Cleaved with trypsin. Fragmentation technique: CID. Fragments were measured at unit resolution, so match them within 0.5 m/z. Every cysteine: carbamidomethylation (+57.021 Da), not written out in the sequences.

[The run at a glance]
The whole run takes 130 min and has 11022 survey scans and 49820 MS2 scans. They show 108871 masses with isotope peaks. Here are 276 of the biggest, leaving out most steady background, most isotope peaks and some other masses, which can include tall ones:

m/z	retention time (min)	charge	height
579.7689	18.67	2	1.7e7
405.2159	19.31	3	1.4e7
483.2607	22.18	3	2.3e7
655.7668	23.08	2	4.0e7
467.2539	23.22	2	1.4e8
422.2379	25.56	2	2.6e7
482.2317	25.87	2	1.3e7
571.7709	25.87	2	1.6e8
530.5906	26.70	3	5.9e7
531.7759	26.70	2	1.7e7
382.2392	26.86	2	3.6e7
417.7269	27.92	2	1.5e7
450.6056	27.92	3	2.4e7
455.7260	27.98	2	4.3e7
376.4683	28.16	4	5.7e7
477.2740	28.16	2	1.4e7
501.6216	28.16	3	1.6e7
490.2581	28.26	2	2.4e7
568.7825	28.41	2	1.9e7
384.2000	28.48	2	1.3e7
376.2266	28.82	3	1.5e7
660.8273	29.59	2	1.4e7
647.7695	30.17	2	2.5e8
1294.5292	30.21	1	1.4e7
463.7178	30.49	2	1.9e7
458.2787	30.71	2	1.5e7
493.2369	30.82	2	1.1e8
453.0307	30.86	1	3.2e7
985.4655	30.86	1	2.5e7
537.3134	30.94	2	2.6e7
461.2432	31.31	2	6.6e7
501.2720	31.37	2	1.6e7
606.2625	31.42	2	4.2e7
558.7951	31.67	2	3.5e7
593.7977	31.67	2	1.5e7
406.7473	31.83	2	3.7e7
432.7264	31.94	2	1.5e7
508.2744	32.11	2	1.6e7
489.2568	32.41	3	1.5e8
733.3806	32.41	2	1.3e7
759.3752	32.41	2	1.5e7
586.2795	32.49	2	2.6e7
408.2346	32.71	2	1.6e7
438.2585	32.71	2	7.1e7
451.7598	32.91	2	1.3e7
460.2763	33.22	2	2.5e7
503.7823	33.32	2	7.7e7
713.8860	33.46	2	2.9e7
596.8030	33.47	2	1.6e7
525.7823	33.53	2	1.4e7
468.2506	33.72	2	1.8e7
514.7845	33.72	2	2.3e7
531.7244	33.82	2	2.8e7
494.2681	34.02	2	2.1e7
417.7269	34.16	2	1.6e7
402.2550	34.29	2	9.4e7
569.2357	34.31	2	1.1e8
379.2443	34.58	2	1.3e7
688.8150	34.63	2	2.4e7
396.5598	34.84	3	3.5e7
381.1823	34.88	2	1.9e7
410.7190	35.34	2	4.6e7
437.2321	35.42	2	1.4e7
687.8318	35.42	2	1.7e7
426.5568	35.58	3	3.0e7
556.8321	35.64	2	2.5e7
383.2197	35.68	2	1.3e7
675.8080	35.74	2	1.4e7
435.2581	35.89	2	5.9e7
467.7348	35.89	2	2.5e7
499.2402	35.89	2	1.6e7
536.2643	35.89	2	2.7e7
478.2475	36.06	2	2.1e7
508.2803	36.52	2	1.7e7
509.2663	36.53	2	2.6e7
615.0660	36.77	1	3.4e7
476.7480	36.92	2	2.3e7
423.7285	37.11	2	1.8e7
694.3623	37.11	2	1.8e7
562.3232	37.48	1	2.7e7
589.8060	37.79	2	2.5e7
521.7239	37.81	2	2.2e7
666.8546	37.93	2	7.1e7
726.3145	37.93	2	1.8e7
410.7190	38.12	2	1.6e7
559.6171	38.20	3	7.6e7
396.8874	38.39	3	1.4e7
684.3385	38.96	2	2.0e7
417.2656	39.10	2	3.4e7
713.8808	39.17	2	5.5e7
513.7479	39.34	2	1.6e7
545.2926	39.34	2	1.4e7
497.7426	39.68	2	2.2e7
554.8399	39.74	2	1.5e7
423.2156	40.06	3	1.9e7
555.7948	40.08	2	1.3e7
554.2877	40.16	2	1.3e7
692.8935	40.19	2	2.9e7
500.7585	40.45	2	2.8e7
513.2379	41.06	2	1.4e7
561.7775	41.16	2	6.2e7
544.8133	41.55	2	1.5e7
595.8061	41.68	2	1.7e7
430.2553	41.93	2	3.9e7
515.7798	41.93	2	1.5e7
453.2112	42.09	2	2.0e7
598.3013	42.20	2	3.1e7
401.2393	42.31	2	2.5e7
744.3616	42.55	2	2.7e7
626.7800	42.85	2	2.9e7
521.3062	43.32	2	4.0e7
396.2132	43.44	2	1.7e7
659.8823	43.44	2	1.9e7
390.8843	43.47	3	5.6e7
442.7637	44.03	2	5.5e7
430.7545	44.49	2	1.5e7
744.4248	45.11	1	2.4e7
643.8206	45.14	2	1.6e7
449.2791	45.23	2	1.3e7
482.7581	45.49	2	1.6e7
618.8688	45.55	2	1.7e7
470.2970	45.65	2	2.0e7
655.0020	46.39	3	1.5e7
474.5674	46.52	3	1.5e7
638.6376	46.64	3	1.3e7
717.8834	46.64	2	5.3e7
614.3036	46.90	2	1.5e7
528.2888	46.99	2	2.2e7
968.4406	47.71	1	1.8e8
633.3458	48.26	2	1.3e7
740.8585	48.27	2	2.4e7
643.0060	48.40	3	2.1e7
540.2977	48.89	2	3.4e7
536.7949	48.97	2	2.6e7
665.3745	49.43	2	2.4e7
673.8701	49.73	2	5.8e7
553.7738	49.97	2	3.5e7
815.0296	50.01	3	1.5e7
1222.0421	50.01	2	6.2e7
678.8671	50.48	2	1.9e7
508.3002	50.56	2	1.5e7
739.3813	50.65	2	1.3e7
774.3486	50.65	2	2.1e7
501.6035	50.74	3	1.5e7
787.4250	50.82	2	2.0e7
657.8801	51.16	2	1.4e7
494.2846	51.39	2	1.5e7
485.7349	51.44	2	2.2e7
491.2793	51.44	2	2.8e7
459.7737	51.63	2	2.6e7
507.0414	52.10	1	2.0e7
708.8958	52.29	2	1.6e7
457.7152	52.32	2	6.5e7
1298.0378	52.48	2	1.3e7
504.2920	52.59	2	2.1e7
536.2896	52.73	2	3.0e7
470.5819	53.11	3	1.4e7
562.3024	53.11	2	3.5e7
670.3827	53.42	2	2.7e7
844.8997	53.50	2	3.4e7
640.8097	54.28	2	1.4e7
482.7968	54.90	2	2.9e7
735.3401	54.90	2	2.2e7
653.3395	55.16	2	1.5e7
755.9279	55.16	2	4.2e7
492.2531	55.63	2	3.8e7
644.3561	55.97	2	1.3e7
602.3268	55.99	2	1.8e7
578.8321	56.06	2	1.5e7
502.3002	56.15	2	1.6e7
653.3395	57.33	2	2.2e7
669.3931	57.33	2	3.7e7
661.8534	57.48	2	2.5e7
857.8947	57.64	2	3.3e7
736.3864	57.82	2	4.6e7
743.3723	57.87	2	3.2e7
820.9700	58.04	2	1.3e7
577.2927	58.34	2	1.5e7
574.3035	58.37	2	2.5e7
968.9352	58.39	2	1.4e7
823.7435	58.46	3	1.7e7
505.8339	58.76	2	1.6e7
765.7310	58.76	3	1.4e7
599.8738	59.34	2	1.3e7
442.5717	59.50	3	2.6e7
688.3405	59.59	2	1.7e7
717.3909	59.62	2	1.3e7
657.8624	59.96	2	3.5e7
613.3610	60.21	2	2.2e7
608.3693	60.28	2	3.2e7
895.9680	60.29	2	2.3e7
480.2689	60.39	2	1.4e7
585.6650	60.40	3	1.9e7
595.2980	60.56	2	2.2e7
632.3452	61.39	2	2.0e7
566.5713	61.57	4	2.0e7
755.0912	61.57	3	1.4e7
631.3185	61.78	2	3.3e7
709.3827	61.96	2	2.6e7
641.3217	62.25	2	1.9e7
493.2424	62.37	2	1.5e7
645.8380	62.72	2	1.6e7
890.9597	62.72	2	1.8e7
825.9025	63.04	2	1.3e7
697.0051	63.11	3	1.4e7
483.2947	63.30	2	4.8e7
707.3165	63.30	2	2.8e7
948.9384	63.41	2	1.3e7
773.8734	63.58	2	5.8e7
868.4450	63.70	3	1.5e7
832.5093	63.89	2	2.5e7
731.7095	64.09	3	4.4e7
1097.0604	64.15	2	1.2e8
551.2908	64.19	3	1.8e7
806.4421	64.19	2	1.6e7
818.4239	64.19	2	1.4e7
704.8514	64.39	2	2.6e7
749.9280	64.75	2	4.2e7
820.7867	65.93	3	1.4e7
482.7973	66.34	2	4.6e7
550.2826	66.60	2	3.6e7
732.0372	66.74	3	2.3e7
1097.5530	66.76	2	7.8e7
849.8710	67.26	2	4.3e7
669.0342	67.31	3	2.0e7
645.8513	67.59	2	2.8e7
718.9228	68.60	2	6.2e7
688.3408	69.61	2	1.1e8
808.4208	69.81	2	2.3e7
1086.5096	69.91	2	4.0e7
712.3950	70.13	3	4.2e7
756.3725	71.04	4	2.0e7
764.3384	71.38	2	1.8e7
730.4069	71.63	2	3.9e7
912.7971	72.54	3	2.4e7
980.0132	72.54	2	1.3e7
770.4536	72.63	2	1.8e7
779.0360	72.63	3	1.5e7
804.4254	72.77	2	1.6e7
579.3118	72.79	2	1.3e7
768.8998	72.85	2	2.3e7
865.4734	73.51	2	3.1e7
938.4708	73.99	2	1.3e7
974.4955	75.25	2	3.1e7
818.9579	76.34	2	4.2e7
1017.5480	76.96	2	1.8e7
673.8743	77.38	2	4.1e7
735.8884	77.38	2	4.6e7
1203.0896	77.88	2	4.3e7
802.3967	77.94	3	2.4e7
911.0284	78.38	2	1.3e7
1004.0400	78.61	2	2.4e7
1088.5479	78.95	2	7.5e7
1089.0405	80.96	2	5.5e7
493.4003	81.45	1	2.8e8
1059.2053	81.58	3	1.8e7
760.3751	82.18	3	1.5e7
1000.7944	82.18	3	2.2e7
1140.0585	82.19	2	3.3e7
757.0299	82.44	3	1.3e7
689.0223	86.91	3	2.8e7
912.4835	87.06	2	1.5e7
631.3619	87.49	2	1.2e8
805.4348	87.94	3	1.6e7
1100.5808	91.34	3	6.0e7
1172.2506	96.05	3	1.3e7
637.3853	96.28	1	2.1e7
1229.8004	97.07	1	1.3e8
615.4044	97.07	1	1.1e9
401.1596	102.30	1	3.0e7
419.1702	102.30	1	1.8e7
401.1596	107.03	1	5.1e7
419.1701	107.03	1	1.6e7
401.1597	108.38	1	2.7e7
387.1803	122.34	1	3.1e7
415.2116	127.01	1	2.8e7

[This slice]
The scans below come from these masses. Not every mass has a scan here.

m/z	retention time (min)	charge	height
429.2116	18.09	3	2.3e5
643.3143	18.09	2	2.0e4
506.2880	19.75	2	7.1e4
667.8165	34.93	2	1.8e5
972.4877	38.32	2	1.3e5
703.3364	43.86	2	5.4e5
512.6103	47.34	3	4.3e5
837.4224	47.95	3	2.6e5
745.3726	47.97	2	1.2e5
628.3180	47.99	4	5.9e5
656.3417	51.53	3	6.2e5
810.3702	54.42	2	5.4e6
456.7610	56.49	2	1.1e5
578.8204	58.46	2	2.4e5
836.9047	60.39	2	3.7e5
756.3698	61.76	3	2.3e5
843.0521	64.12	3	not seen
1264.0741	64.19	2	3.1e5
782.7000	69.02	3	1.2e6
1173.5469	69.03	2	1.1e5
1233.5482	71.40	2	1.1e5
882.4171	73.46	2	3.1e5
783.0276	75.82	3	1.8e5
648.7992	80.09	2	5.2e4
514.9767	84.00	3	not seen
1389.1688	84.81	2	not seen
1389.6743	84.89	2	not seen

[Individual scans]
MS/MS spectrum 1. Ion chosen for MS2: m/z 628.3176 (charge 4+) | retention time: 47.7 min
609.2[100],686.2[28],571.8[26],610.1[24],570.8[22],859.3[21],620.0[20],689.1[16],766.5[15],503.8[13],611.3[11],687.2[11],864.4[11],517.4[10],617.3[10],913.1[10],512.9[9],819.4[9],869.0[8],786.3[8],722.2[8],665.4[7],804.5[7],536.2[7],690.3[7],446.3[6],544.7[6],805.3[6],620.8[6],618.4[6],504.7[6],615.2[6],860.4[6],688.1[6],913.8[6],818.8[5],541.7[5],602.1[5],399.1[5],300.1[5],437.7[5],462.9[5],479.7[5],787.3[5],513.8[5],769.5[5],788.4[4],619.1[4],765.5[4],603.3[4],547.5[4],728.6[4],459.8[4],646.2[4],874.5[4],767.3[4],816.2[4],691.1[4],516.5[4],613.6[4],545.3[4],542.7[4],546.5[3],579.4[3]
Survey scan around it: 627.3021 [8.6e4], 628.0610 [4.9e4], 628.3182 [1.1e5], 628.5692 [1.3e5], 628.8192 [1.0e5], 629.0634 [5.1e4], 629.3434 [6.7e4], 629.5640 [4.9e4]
Ranked matches:
#1 KEEEVAPPAEEEKAVVEEAVEAK, 99%
Peak identities:
609.2  y17^3
686.2  b6
689.1  b19^3
766.5  b7-17
687.2  b6 iso1
864.4  y16^2
517.4  y5
913.1  y17^2
446.3  y4
615.2  b5
646.2  y6
874.5  y8
767.3  b7-17 iso1

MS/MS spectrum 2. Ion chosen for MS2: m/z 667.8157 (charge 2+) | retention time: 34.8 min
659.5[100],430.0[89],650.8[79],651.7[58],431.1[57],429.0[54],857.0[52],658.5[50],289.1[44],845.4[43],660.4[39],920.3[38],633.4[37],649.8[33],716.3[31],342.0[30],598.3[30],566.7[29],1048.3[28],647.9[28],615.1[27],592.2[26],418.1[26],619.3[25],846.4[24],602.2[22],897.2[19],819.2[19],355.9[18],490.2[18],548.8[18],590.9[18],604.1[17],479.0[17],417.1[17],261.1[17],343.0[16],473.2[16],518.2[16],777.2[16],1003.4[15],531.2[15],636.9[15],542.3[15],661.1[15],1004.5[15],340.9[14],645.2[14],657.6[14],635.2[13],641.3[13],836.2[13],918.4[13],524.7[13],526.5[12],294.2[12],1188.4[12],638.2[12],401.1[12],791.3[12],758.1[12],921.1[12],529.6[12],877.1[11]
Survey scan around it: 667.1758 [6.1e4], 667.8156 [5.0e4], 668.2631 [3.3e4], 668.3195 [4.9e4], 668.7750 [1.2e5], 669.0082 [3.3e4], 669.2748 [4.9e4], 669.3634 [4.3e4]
Ranked matches:
#1 MAESAENALEAAK, 99%
Peak identities:
658.5  precursor-18^2
289.1  y3
845.4  y8
716.3  y7
566.7  y11^2
418.1  y4
619.3  b6
846.4  y8 iso1
602.2  y6
490.2  b5
1003.4  y10
531.2  y5
1188.4  b12
401.1  b4-18 or y4-17

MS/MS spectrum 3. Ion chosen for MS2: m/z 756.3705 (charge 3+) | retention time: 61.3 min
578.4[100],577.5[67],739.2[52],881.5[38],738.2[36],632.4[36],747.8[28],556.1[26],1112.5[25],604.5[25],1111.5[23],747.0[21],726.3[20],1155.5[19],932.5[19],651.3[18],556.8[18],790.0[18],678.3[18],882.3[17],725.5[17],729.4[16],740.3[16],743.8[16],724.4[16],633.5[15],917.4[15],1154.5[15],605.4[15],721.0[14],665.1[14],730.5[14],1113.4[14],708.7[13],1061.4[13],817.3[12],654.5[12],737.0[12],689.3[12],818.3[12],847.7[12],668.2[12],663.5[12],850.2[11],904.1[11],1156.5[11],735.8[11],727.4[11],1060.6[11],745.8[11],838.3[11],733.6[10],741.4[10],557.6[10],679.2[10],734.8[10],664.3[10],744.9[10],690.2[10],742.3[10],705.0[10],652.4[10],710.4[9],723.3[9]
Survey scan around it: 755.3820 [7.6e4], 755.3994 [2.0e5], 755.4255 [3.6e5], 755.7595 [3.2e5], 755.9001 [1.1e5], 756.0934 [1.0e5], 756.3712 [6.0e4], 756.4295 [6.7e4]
Ranked matches:
#1 IFRPDNFVFAQN[Deamidated]GAGNNWAK, 35%
Peak identities:
632.4  y5
604.5  b10^2
932.5  y9
790.0  b14^2
633.5  y5 iso1
1061.4  b19^2
689.3  y6 or y13^2
1060.6  y10

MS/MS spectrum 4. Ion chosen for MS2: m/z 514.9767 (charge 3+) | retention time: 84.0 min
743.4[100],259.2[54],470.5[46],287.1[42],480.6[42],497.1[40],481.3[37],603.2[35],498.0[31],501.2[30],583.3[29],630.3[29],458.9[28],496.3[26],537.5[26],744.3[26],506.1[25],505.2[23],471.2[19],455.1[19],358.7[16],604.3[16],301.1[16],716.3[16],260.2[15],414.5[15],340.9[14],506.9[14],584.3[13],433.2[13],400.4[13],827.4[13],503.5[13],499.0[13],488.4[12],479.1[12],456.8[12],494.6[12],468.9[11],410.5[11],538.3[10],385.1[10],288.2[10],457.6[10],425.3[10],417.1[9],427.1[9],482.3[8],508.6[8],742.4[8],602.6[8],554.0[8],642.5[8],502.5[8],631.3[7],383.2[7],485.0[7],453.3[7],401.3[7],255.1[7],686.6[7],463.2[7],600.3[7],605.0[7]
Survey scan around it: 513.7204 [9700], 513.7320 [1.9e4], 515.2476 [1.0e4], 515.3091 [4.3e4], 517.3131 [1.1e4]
Ranked matches:
#1 DKLILPFLDLDIK, 99%
Peak identities:
480.6  y8^2
603.2  y5
583.3  b5
537.5  y9^2
471.2  y4-17 or b8^2
358.7  y6^2
604.3  y5 iso1
716.3  y6
260.2  y2
340.9  b6^2
584.3  b5 iso1
827.4  b7
642.5  b11^2

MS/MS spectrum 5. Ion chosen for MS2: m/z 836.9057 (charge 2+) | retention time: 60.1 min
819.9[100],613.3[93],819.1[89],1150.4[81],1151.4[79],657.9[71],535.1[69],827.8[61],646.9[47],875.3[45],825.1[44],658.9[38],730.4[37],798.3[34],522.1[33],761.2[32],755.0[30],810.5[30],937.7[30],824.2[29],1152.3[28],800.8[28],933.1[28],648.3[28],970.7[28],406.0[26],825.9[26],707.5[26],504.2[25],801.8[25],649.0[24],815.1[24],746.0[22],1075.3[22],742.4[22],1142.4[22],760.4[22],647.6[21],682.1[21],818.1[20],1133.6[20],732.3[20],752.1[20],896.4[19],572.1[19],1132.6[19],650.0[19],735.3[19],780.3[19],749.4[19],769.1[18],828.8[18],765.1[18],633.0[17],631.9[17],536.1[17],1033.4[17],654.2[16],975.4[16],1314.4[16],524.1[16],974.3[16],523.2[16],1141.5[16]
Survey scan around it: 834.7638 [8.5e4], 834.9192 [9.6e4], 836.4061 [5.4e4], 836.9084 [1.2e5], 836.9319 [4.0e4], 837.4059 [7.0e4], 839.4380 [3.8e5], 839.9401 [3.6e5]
Ranked matches:
#1 VDYYGTVNLIEACR, 99%
Peak identities:
535.1  y4
827.8  precursor-18^2
875.3  y7
798.3  b7
761.2  y6
648.3  y5
406.0  y3
1075.3  y9
1132.6  y10
780.3  b7-18
536.1  y4 iso1
974.3  y8

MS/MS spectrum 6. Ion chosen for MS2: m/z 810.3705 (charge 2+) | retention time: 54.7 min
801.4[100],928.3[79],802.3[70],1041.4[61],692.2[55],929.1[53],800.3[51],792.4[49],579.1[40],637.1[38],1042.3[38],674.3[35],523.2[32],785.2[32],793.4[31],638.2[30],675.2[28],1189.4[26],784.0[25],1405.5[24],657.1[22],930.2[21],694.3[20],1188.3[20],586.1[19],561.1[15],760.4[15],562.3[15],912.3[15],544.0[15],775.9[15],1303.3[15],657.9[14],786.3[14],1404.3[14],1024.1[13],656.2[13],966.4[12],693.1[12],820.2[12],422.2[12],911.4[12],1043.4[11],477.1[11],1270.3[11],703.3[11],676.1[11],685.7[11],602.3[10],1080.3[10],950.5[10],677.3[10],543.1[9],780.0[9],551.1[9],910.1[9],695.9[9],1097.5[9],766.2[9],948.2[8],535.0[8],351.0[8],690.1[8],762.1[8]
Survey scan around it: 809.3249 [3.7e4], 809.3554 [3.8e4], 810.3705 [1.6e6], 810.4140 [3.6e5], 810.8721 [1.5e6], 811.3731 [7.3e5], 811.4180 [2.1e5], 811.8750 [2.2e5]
Ranked matches:
#1 TNTDFLQYNGDGFK, 99%
Peak identities:
801.4  precursor-18^2
928.3  y8
1041.4  y9
692.2  b6
929.1  y8 iso1
800.3  y7
579.1  b5
637.1  y6
1042.3  y9 iso1
674.3  b6-18
523.2  y5
1188.3  y10
561.1  b5-18
1303.3  y11
966.4  b8-17
693.1  b6 iso1
820.2  b7
1080.3  b9-17
551.1  a5
351.0  y3

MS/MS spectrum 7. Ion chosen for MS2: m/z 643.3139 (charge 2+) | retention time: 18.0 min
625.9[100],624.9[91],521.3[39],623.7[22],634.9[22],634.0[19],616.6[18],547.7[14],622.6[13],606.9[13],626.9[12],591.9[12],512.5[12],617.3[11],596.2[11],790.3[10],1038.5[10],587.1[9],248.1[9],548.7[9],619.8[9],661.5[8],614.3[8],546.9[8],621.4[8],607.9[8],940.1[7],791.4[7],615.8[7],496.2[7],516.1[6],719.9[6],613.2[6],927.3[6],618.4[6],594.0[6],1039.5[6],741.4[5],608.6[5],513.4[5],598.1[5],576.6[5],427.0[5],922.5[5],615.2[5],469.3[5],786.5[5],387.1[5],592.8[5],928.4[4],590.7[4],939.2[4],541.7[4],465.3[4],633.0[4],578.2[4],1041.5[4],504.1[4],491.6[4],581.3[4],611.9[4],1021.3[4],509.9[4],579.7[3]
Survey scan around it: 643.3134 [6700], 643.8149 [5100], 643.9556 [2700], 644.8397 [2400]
Ranked matches:
#1 LMNHENAEVTK, 99%
Peak identities:
624.9  b5
521.3  y9^2
790.3  y7
1038.5  b9
587.1  y10^2
248.1  y2
661.5  y6
496.2  b4
1039.5  b9 iso1
922.5  b8-17
1041.5  y9

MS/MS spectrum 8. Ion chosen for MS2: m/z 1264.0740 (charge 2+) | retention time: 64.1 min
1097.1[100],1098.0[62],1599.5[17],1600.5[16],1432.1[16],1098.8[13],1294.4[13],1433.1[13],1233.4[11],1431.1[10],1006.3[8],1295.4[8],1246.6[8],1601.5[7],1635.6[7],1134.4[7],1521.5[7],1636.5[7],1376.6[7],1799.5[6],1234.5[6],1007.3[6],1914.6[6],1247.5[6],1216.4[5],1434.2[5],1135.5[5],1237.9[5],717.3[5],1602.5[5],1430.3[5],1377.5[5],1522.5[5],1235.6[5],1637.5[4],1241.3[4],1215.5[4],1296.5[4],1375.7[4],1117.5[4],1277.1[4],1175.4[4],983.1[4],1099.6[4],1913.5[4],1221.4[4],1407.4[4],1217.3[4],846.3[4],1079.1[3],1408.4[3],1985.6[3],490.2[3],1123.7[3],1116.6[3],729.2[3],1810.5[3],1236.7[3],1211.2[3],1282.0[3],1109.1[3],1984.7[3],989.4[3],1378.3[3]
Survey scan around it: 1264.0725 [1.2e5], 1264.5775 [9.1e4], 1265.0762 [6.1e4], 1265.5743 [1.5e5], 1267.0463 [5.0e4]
Ranked matches:
#1 SGLLTAADYNNLCQCENLDDIK, 99%
Peak identities:
1294.4  y10
1233.4  b12
1006.3  y8 or b10
1295.4  y10 iso1
1635.6  y13
1134.4  y9
1636.5  y13 iso1
1376.6  b13-17
1234.5  b12 iso1
1216.4  b12-17
717.3  y6
1377.5  b13-17 iso1
1215.5  b12-18
1217.3  b12-17 iso1
846.3  y7
1985.6  y16 iso1
490.2  y4
729.2  b8
1810.5  b16
1984.7  y16

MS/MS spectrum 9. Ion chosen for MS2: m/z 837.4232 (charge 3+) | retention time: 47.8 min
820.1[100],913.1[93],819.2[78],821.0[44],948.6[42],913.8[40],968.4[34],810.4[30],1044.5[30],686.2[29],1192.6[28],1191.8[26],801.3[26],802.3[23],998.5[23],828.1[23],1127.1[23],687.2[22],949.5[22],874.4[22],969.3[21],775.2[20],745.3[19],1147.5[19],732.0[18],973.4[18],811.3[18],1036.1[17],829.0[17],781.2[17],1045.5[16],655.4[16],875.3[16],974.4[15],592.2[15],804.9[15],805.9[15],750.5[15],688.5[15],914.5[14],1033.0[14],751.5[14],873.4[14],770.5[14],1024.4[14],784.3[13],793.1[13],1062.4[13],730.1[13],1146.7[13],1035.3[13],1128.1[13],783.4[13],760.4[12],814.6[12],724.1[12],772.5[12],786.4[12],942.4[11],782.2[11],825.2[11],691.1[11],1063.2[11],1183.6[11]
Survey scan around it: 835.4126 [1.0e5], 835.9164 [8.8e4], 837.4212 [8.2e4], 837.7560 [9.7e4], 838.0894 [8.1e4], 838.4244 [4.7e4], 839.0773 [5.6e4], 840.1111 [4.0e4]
Same neutral mass as scan 1, in a different charge state and at about the same time. Shared peaks include scan 1's b6, y8 and y17^2.
Ranked matches:
#1 KEEEVAPPAEEEKAVVEEAVEAK, 99%
Peak identities:
913.1  y17^2
819.2  b15^2
948.6  y18^2
1044.5  y10
686.2  b6
1191.8  y22^2
1127.1  y21^2
874.4  y8
775.2  y7
973.4  y9
1045.5  y10 iso1
875.3  y8 iso1
1033.0  b19^2
1062.4  b10-18 or y20^2
783.4  b7

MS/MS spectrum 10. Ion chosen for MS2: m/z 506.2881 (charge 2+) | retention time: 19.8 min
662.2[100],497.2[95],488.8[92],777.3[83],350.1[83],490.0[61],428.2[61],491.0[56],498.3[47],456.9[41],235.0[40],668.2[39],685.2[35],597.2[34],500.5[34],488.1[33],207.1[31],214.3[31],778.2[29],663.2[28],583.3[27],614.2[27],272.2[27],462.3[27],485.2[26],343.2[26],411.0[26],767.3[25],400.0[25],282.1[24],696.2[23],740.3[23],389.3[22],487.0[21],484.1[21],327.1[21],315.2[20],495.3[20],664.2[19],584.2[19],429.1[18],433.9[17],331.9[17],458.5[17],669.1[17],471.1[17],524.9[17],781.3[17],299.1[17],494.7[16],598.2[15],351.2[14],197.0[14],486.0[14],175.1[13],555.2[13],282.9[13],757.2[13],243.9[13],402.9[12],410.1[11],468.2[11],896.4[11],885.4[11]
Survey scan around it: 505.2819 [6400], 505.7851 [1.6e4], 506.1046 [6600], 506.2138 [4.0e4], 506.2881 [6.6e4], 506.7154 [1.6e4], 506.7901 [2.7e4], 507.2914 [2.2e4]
Ranked matches:
#1 AEAAAAVRPR, 85%
#2 SGVALVAHEK isolated at M+1, 10%
More than one peptide fits the precursor and some of the fragments.
Peak identities (top candidate):
497.2  precursor-18^2
428.2  y3
272.2  y2 or b3
485.2  b6
343.2  b4
740.3  b8 or y7
315.2  a4
429.1  y3 iso1
175.1  y1

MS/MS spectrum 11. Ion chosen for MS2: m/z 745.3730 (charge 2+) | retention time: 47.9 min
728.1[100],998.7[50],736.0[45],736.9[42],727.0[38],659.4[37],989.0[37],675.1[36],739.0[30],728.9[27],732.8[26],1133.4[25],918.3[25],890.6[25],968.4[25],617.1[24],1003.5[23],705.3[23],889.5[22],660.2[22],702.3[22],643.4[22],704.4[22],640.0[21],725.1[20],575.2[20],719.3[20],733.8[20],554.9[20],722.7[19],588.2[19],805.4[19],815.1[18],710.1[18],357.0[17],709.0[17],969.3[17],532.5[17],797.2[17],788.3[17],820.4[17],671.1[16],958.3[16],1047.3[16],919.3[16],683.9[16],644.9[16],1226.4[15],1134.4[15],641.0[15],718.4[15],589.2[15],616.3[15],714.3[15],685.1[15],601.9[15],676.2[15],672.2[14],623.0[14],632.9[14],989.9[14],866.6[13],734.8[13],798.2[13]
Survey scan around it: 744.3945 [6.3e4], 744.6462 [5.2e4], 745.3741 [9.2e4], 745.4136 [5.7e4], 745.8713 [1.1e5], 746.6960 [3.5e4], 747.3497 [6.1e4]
Ranked matches:
#1 NLEDETLSDNIVK, 90%
Peak identities:
736.0  precursor-18^2
675.1  y6
1133.4  y10
889.5  y8
702.3  b6
588.2  y5
815.1  b7
357.0  b3
797.2  b7-18
788.3  y7
1226.4  b11-18
1134.4  y10 iso1
676.2  y6 iso1

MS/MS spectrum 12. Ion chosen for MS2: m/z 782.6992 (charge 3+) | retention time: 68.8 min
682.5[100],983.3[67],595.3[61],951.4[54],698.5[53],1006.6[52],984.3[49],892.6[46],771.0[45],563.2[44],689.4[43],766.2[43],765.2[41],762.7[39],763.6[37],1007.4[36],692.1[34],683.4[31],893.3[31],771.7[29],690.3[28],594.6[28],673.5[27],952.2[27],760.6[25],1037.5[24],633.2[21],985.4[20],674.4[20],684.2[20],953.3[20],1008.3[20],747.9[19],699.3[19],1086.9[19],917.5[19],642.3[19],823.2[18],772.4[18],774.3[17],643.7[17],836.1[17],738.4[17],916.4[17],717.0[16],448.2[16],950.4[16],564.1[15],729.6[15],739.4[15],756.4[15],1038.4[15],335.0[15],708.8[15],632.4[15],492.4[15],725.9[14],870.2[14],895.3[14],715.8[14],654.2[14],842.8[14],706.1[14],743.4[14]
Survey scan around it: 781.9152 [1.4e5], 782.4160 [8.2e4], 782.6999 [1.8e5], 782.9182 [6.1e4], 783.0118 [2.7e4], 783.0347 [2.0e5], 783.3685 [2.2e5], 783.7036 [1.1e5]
Ranked matches:
#1 NNHDIFEIPTTIECVDICR, 99%
Peak identities:
682.5  y11^2
983.3  b8
951.4  y7
698.5  b12^2
1006.6  b17^2
984.3  b8 iso1
892.6  b15^2
563.2  y4
689.4  b12-18^2
762.7  b13^2
952.2  y7 iso1
448.2  y3
564.1  y4 iso1
335.0  y2
492.4  b8^2
870.2  b7
842.8  b14^2

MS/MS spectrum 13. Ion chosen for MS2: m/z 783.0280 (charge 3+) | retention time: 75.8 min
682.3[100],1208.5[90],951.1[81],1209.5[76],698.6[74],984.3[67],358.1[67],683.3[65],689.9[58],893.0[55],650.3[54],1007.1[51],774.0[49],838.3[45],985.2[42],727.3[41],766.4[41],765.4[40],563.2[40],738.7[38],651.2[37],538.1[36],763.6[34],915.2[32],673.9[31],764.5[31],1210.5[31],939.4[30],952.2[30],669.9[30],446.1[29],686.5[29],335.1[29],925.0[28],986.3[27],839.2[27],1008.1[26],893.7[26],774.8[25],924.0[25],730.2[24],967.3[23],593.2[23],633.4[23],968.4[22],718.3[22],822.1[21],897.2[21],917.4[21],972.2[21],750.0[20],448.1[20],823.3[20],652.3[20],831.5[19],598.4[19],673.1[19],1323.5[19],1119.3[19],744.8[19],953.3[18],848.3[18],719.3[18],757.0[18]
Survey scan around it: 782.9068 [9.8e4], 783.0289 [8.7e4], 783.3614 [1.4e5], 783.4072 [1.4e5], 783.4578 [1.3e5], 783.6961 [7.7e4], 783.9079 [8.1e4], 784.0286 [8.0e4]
Against scan 12, this peptide measures about 0.99 Da heavier. The peaks in common include that scan's b12^2, b15^2, y2, y3, y4, y7 and y11^2.
Ranked matches:
#1 N[Deamidated]NHDIFEIPTTIECVDICR, 55%
#2 NN[Deamidated]HDIFEIPTTIECVDICR, 30%
The fragments leave the site open.
Peak identities (top candidate):
682.3  y11^2
951.1  y7
698.6  b12^2
984.3  b8
893.0  b15^2
1007.1  b17^2
985.2  b8 iso1
563.2  y4
738.7  y12^2
763.6  b13^2
952.2  y7 iso1
335.1  y2
967.3  b8-17
822.1  y6
448.1  y3
744.8  y18^3

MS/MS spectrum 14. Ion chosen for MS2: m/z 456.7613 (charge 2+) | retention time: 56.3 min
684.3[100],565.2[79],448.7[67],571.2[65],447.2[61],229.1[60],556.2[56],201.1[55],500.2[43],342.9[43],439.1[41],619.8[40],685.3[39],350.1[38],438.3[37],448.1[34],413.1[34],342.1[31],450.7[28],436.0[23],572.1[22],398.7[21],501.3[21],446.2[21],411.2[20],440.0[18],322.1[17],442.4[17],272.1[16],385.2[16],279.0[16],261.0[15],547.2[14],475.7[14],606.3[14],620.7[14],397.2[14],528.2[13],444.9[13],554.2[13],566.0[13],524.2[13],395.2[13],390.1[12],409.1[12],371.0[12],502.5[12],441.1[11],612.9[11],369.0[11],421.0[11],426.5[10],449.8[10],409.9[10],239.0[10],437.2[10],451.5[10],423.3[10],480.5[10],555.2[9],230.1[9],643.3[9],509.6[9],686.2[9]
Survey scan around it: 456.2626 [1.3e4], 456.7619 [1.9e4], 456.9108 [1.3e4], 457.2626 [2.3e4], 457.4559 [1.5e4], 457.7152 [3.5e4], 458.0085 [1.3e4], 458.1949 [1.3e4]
Ranked matches:
#1 DILADLPR, 99%
Peak identities:
684.3  y6
571.2  y5
229.1  b2
201.1  a2
500.2  y4
342.9  y6^2
685.3  y6 iso1
413.1  b4
342.1  b3
572.1  y5 iso1
272.1  y2
385.2  y3
528.2  b5
554.2  y5-17
395.2  b4-18

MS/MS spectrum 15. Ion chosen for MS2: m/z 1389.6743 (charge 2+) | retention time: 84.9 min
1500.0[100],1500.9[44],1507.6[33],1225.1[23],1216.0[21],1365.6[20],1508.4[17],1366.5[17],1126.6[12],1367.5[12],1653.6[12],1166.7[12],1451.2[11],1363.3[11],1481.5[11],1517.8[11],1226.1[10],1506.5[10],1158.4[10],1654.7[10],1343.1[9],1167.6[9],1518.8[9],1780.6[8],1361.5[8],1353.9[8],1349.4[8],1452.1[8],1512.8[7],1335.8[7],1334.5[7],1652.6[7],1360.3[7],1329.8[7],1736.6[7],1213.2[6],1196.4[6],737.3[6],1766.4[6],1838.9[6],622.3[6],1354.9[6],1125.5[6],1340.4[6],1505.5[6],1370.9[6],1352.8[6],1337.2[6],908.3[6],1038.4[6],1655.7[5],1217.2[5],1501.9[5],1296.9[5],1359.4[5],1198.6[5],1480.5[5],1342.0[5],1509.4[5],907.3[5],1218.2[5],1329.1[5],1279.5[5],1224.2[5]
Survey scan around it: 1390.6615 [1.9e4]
Ranked matches:
#1 ELDGIQVELQATDPTEMGLDVFNSR isolated at M+1, 90%
Peak identities:
1365.6  y12
1366.5  y12 iso1
1780.6  y16
1652.6  y15
1196.4  b11
622.3  y5
1125.5  b10
1038.4  y9
1480.5  y13
907.3  y8
1279.5  b12-18

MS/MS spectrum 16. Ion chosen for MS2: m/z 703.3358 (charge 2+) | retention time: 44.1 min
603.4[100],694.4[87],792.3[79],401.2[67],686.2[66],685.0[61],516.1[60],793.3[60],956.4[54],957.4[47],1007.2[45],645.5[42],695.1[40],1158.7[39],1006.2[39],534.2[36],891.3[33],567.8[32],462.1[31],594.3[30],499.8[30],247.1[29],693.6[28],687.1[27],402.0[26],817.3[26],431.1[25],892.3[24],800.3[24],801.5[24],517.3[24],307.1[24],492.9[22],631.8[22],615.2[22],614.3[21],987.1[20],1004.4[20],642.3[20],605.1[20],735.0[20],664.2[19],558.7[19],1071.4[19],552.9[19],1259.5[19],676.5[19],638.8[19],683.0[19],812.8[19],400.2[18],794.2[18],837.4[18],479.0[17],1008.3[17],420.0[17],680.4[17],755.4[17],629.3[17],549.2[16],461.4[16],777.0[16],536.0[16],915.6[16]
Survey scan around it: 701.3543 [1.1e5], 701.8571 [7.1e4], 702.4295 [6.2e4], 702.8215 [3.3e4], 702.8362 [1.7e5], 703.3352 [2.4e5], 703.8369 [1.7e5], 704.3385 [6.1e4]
Ranked matches:
#1 ISAQDVEENICK, 99%
Peak identities:
603.4  y10^2
694.4  precursor-18^2
792.3  y6
516.1  y4-18
695.1  precursor-17^2
1006.2  y8
534.2  y4
891.3  y7
567.8  y9^2
517.3  y4-18 iso1
307.1  y2
614.3  b6
1259.5  b11
400.2  b4
420.0  y3

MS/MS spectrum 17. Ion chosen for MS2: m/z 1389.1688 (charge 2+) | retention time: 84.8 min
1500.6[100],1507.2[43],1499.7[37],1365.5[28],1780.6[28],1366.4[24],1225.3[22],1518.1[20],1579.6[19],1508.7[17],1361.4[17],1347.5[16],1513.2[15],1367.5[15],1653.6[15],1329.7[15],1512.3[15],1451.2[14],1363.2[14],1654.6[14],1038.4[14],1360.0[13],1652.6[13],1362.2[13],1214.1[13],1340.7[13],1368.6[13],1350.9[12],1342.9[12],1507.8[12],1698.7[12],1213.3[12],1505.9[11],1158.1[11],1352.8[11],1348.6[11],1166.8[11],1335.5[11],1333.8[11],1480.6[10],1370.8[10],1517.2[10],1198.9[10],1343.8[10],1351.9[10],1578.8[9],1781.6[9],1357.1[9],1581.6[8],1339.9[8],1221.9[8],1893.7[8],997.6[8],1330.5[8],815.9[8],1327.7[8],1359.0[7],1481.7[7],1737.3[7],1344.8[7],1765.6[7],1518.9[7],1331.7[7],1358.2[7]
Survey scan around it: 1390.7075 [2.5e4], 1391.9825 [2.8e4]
Ranked matches:
#1 ELDGIQVELQATDPTEMGLDVFNSR, 90%
Peak identities:
1365.5  y12
1780.6  y16
1366.4  y12 iso1
1347.5  y12-18
1653.6  y15 iso1
1038.4  y9
1652.6  y15
1348.6  y12-18 iso1
1480.6  y13
1781.6  y16 iso1
1581.6  y14
1893.7  y17
997.6  b9

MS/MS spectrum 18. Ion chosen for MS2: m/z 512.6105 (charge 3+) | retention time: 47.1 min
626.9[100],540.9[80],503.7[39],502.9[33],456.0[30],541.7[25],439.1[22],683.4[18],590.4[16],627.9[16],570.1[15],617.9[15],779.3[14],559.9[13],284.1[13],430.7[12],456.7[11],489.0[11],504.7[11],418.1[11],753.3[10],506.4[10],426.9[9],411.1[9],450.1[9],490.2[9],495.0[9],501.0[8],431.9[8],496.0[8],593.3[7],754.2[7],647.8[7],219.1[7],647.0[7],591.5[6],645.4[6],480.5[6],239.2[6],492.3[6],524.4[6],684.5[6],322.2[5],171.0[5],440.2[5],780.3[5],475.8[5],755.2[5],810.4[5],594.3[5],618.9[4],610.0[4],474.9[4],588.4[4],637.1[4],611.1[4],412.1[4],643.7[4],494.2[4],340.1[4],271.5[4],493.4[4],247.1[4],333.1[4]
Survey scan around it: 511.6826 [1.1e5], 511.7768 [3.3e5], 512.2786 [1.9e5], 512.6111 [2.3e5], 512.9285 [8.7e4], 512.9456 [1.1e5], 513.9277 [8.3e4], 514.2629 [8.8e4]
Ranked matches:
#1 GLLPDTHELAATAAR, 75%
Peak identities:
626.9  y12^2
456.0  y13^3
683.4  y13^2
617.9  y12-18^2
559.9  b11^2
284.1  b3
489.0  y5 or b9^2
418.1  y4
171.0  b2

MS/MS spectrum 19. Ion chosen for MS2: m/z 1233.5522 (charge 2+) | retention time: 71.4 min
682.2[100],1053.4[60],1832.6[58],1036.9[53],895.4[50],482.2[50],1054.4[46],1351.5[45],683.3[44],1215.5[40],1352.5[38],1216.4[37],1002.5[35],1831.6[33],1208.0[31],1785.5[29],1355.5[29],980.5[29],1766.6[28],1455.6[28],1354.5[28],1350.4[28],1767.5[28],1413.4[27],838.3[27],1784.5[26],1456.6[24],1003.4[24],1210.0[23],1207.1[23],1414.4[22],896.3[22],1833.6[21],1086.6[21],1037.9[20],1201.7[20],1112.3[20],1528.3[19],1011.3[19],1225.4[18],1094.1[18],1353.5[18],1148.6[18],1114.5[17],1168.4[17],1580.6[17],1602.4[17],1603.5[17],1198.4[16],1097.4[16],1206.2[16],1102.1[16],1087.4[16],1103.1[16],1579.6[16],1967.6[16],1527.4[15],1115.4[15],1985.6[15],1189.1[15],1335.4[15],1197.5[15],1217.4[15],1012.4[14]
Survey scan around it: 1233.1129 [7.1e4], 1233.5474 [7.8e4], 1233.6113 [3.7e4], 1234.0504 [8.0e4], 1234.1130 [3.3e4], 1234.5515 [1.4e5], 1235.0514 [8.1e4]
Ranked matches:
#1 DFMLQGGDFTEGDGTGGVSIYGSR, 99%
Peak identities:
682.2  y6
1053.4  y11
1036.9  y21^2
895.4  y9
482.2  y4
1054.4  y11 iso1
683.3  y6 iso1
1831.6  y19
1355.5  y14 iso1
980.5  y20^2
1766.6  b18-18
1455.6  y15
1354.5  y14
1767.5  b18-18 iso1
1413.4  b13
838.3  y8
1456.6  y15 iso1
1414.4  b13 iso1
896.3  y9 iso1
1112.3  b10
1011.3  b9
1225.4  y13
1168.4  y12
1967.6  b20-17
1012.4  b9 iso1

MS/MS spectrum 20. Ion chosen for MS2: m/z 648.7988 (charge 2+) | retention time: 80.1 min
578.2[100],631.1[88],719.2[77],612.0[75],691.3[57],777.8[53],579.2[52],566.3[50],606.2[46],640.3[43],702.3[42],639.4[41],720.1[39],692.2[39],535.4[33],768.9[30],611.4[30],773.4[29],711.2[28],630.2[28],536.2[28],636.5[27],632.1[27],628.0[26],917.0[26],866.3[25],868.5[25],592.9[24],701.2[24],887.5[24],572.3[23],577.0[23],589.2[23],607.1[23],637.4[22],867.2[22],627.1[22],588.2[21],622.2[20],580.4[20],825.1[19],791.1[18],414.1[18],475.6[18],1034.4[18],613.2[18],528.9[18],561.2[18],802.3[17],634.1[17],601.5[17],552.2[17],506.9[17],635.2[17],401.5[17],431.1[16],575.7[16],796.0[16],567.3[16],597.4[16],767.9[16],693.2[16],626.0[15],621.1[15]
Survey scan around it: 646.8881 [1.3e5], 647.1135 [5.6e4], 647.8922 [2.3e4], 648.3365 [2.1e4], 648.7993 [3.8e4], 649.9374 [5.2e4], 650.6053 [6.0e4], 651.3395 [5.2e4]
Ranked matches:
#1 DFDEVLFQHF, 99%
Peak identities:
578.2  y4
719.2  b6
691.3  y5
566.3  b9^2
606.2  b5
639.4  precursor-18^2
720.1  b6 iso1
866.3  b7
701.2  b6-18
607.1  b5 iso1
588.2  b5-18
414.1  y3-17
1034.4  y8
431.1  y3

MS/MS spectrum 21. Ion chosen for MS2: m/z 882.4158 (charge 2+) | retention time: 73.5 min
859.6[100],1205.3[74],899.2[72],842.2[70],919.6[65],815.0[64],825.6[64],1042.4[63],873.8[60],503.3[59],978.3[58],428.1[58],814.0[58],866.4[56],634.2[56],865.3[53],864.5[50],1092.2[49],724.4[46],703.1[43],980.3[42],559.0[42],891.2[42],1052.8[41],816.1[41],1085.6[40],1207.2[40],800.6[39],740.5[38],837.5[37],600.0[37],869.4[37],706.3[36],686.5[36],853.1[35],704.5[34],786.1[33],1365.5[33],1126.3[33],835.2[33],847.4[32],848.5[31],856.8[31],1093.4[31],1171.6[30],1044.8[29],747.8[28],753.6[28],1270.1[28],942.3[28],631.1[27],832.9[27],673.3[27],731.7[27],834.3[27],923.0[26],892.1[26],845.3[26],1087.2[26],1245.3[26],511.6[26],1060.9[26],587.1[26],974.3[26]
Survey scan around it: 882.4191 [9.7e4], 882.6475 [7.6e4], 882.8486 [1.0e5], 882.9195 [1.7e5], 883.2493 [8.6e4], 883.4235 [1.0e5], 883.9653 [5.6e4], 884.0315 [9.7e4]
Ranked matches: unidentified

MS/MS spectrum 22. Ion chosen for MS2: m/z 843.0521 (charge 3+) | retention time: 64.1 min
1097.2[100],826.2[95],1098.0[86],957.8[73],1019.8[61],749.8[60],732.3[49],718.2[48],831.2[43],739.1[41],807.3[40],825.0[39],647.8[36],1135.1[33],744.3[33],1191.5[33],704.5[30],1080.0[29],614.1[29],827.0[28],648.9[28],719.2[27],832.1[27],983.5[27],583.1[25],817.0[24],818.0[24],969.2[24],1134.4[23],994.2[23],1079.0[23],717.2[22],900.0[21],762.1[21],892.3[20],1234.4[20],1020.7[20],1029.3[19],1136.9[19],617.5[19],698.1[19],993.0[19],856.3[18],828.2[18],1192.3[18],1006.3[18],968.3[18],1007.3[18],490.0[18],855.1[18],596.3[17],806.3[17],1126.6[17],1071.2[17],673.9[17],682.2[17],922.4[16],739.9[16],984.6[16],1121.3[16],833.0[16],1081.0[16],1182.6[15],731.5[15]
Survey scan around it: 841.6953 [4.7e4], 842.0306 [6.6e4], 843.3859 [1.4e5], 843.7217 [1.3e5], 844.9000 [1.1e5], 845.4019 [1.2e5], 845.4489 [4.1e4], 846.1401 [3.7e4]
Ranked matches:
#1 SGLLTAADYNNLCQCENLDDIK, 99%
Peak identities:
957.8  y15^2
1019.8  b18^2
647.8  y10^2
1191.5  b21^2
704.5  y11^2
1134.4  y9
1079.0  y18^2
717.2  y6
900.0  y14^2
892.3  b9
617.5  b12^2
993.0  y16^2
1006.3  y8 or b10
596.3  b7-18

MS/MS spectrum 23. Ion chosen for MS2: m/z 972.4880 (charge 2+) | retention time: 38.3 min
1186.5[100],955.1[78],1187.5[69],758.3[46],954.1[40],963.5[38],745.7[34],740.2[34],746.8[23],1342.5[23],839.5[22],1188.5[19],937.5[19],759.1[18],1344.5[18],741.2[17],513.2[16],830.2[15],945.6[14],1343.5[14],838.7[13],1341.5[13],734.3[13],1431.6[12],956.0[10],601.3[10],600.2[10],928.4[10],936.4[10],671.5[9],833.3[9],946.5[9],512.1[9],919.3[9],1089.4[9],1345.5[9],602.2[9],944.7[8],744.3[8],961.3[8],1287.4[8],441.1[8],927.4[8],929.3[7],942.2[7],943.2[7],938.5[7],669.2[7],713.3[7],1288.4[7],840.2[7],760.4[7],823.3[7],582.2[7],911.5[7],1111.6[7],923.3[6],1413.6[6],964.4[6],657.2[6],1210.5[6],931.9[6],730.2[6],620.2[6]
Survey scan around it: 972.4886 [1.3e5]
Ranked matches:
#1 DALAAASGTPGAQVNSGEVTK, 99%
Peak identities:
1186.5  y12
1187.5  y12 iso1
758.3  b9
963.5  precursor-18^2
740.2  b9-18
759.1  b9 iso1
1344.5  y14
741.2  b9-18 iso1
513.2  b6
734.3  y7
1431.6  y15
600.2  b7
833.3  y8
1089.4  y11
1345.5  y14 iso1
961.3  y9
1287.4  y13
1288.4  y13 iso1
582.2  b7-18
1111.6  b13
1413.6  y15-18
657.2  b8
1210.5  b14
730.2  a9
620.2  y6

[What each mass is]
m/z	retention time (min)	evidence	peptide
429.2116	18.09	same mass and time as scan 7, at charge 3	LMNHENAEVTK
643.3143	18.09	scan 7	LMNHENAEVTK
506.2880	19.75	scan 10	AEAAAAVRPR
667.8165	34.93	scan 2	MAESAENALEAAK
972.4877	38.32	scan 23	DALAAASGTPGAQVNSGEVTK
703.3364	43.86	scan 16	ISAQDVEENICK
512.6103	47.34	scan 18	GLLPDTHELAATAAR (uncertain)
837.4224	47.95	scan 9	KEEEVAPPAEEEKAVVEEAVEAK
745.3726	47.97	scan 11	NLEDETLSDNIVK
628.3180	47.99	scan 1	KEEEVAPPAEEEKAVVEEAVEAK
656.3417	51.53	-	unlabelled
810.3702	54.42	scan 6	TNTDFLQYNGDGFK
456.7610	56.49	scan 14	DILADLPR
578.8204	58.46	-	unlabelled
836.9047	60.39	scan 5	VDYYGTVNLIEACR
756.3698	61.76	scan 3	IFRPDNFVFAQN[Deamidated]GAGNNWAK (only a guess)
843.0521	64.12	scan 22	SGLLTAADYNNLCQCENLDDIK
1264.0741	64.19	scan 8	SGLLTAADYNNLCQCENLDDIK
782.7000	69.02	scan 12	NNHDIFEIPTTIECVDICR
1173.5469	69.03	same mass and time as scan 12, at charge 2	NNHDIFEIPTTIECVDICR
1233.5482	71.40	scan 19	DFMLQGGDFTEGDGTGGVSIYGSR
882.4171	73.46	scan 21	unlabelled
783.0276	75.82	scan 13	N[Deamidated]NHDIFEIPTTIECVDICR (site uncertain)
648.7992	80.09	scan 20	DFDEVLFQHF
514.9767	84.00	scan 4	DKLILPFLDLDIK
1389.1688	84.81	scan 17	ELDGIQVELQATDPTEMGLDVFNSR
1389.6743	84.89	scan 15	ELDGIQVELQATDPTEMGLDVFNSR isolated at M+1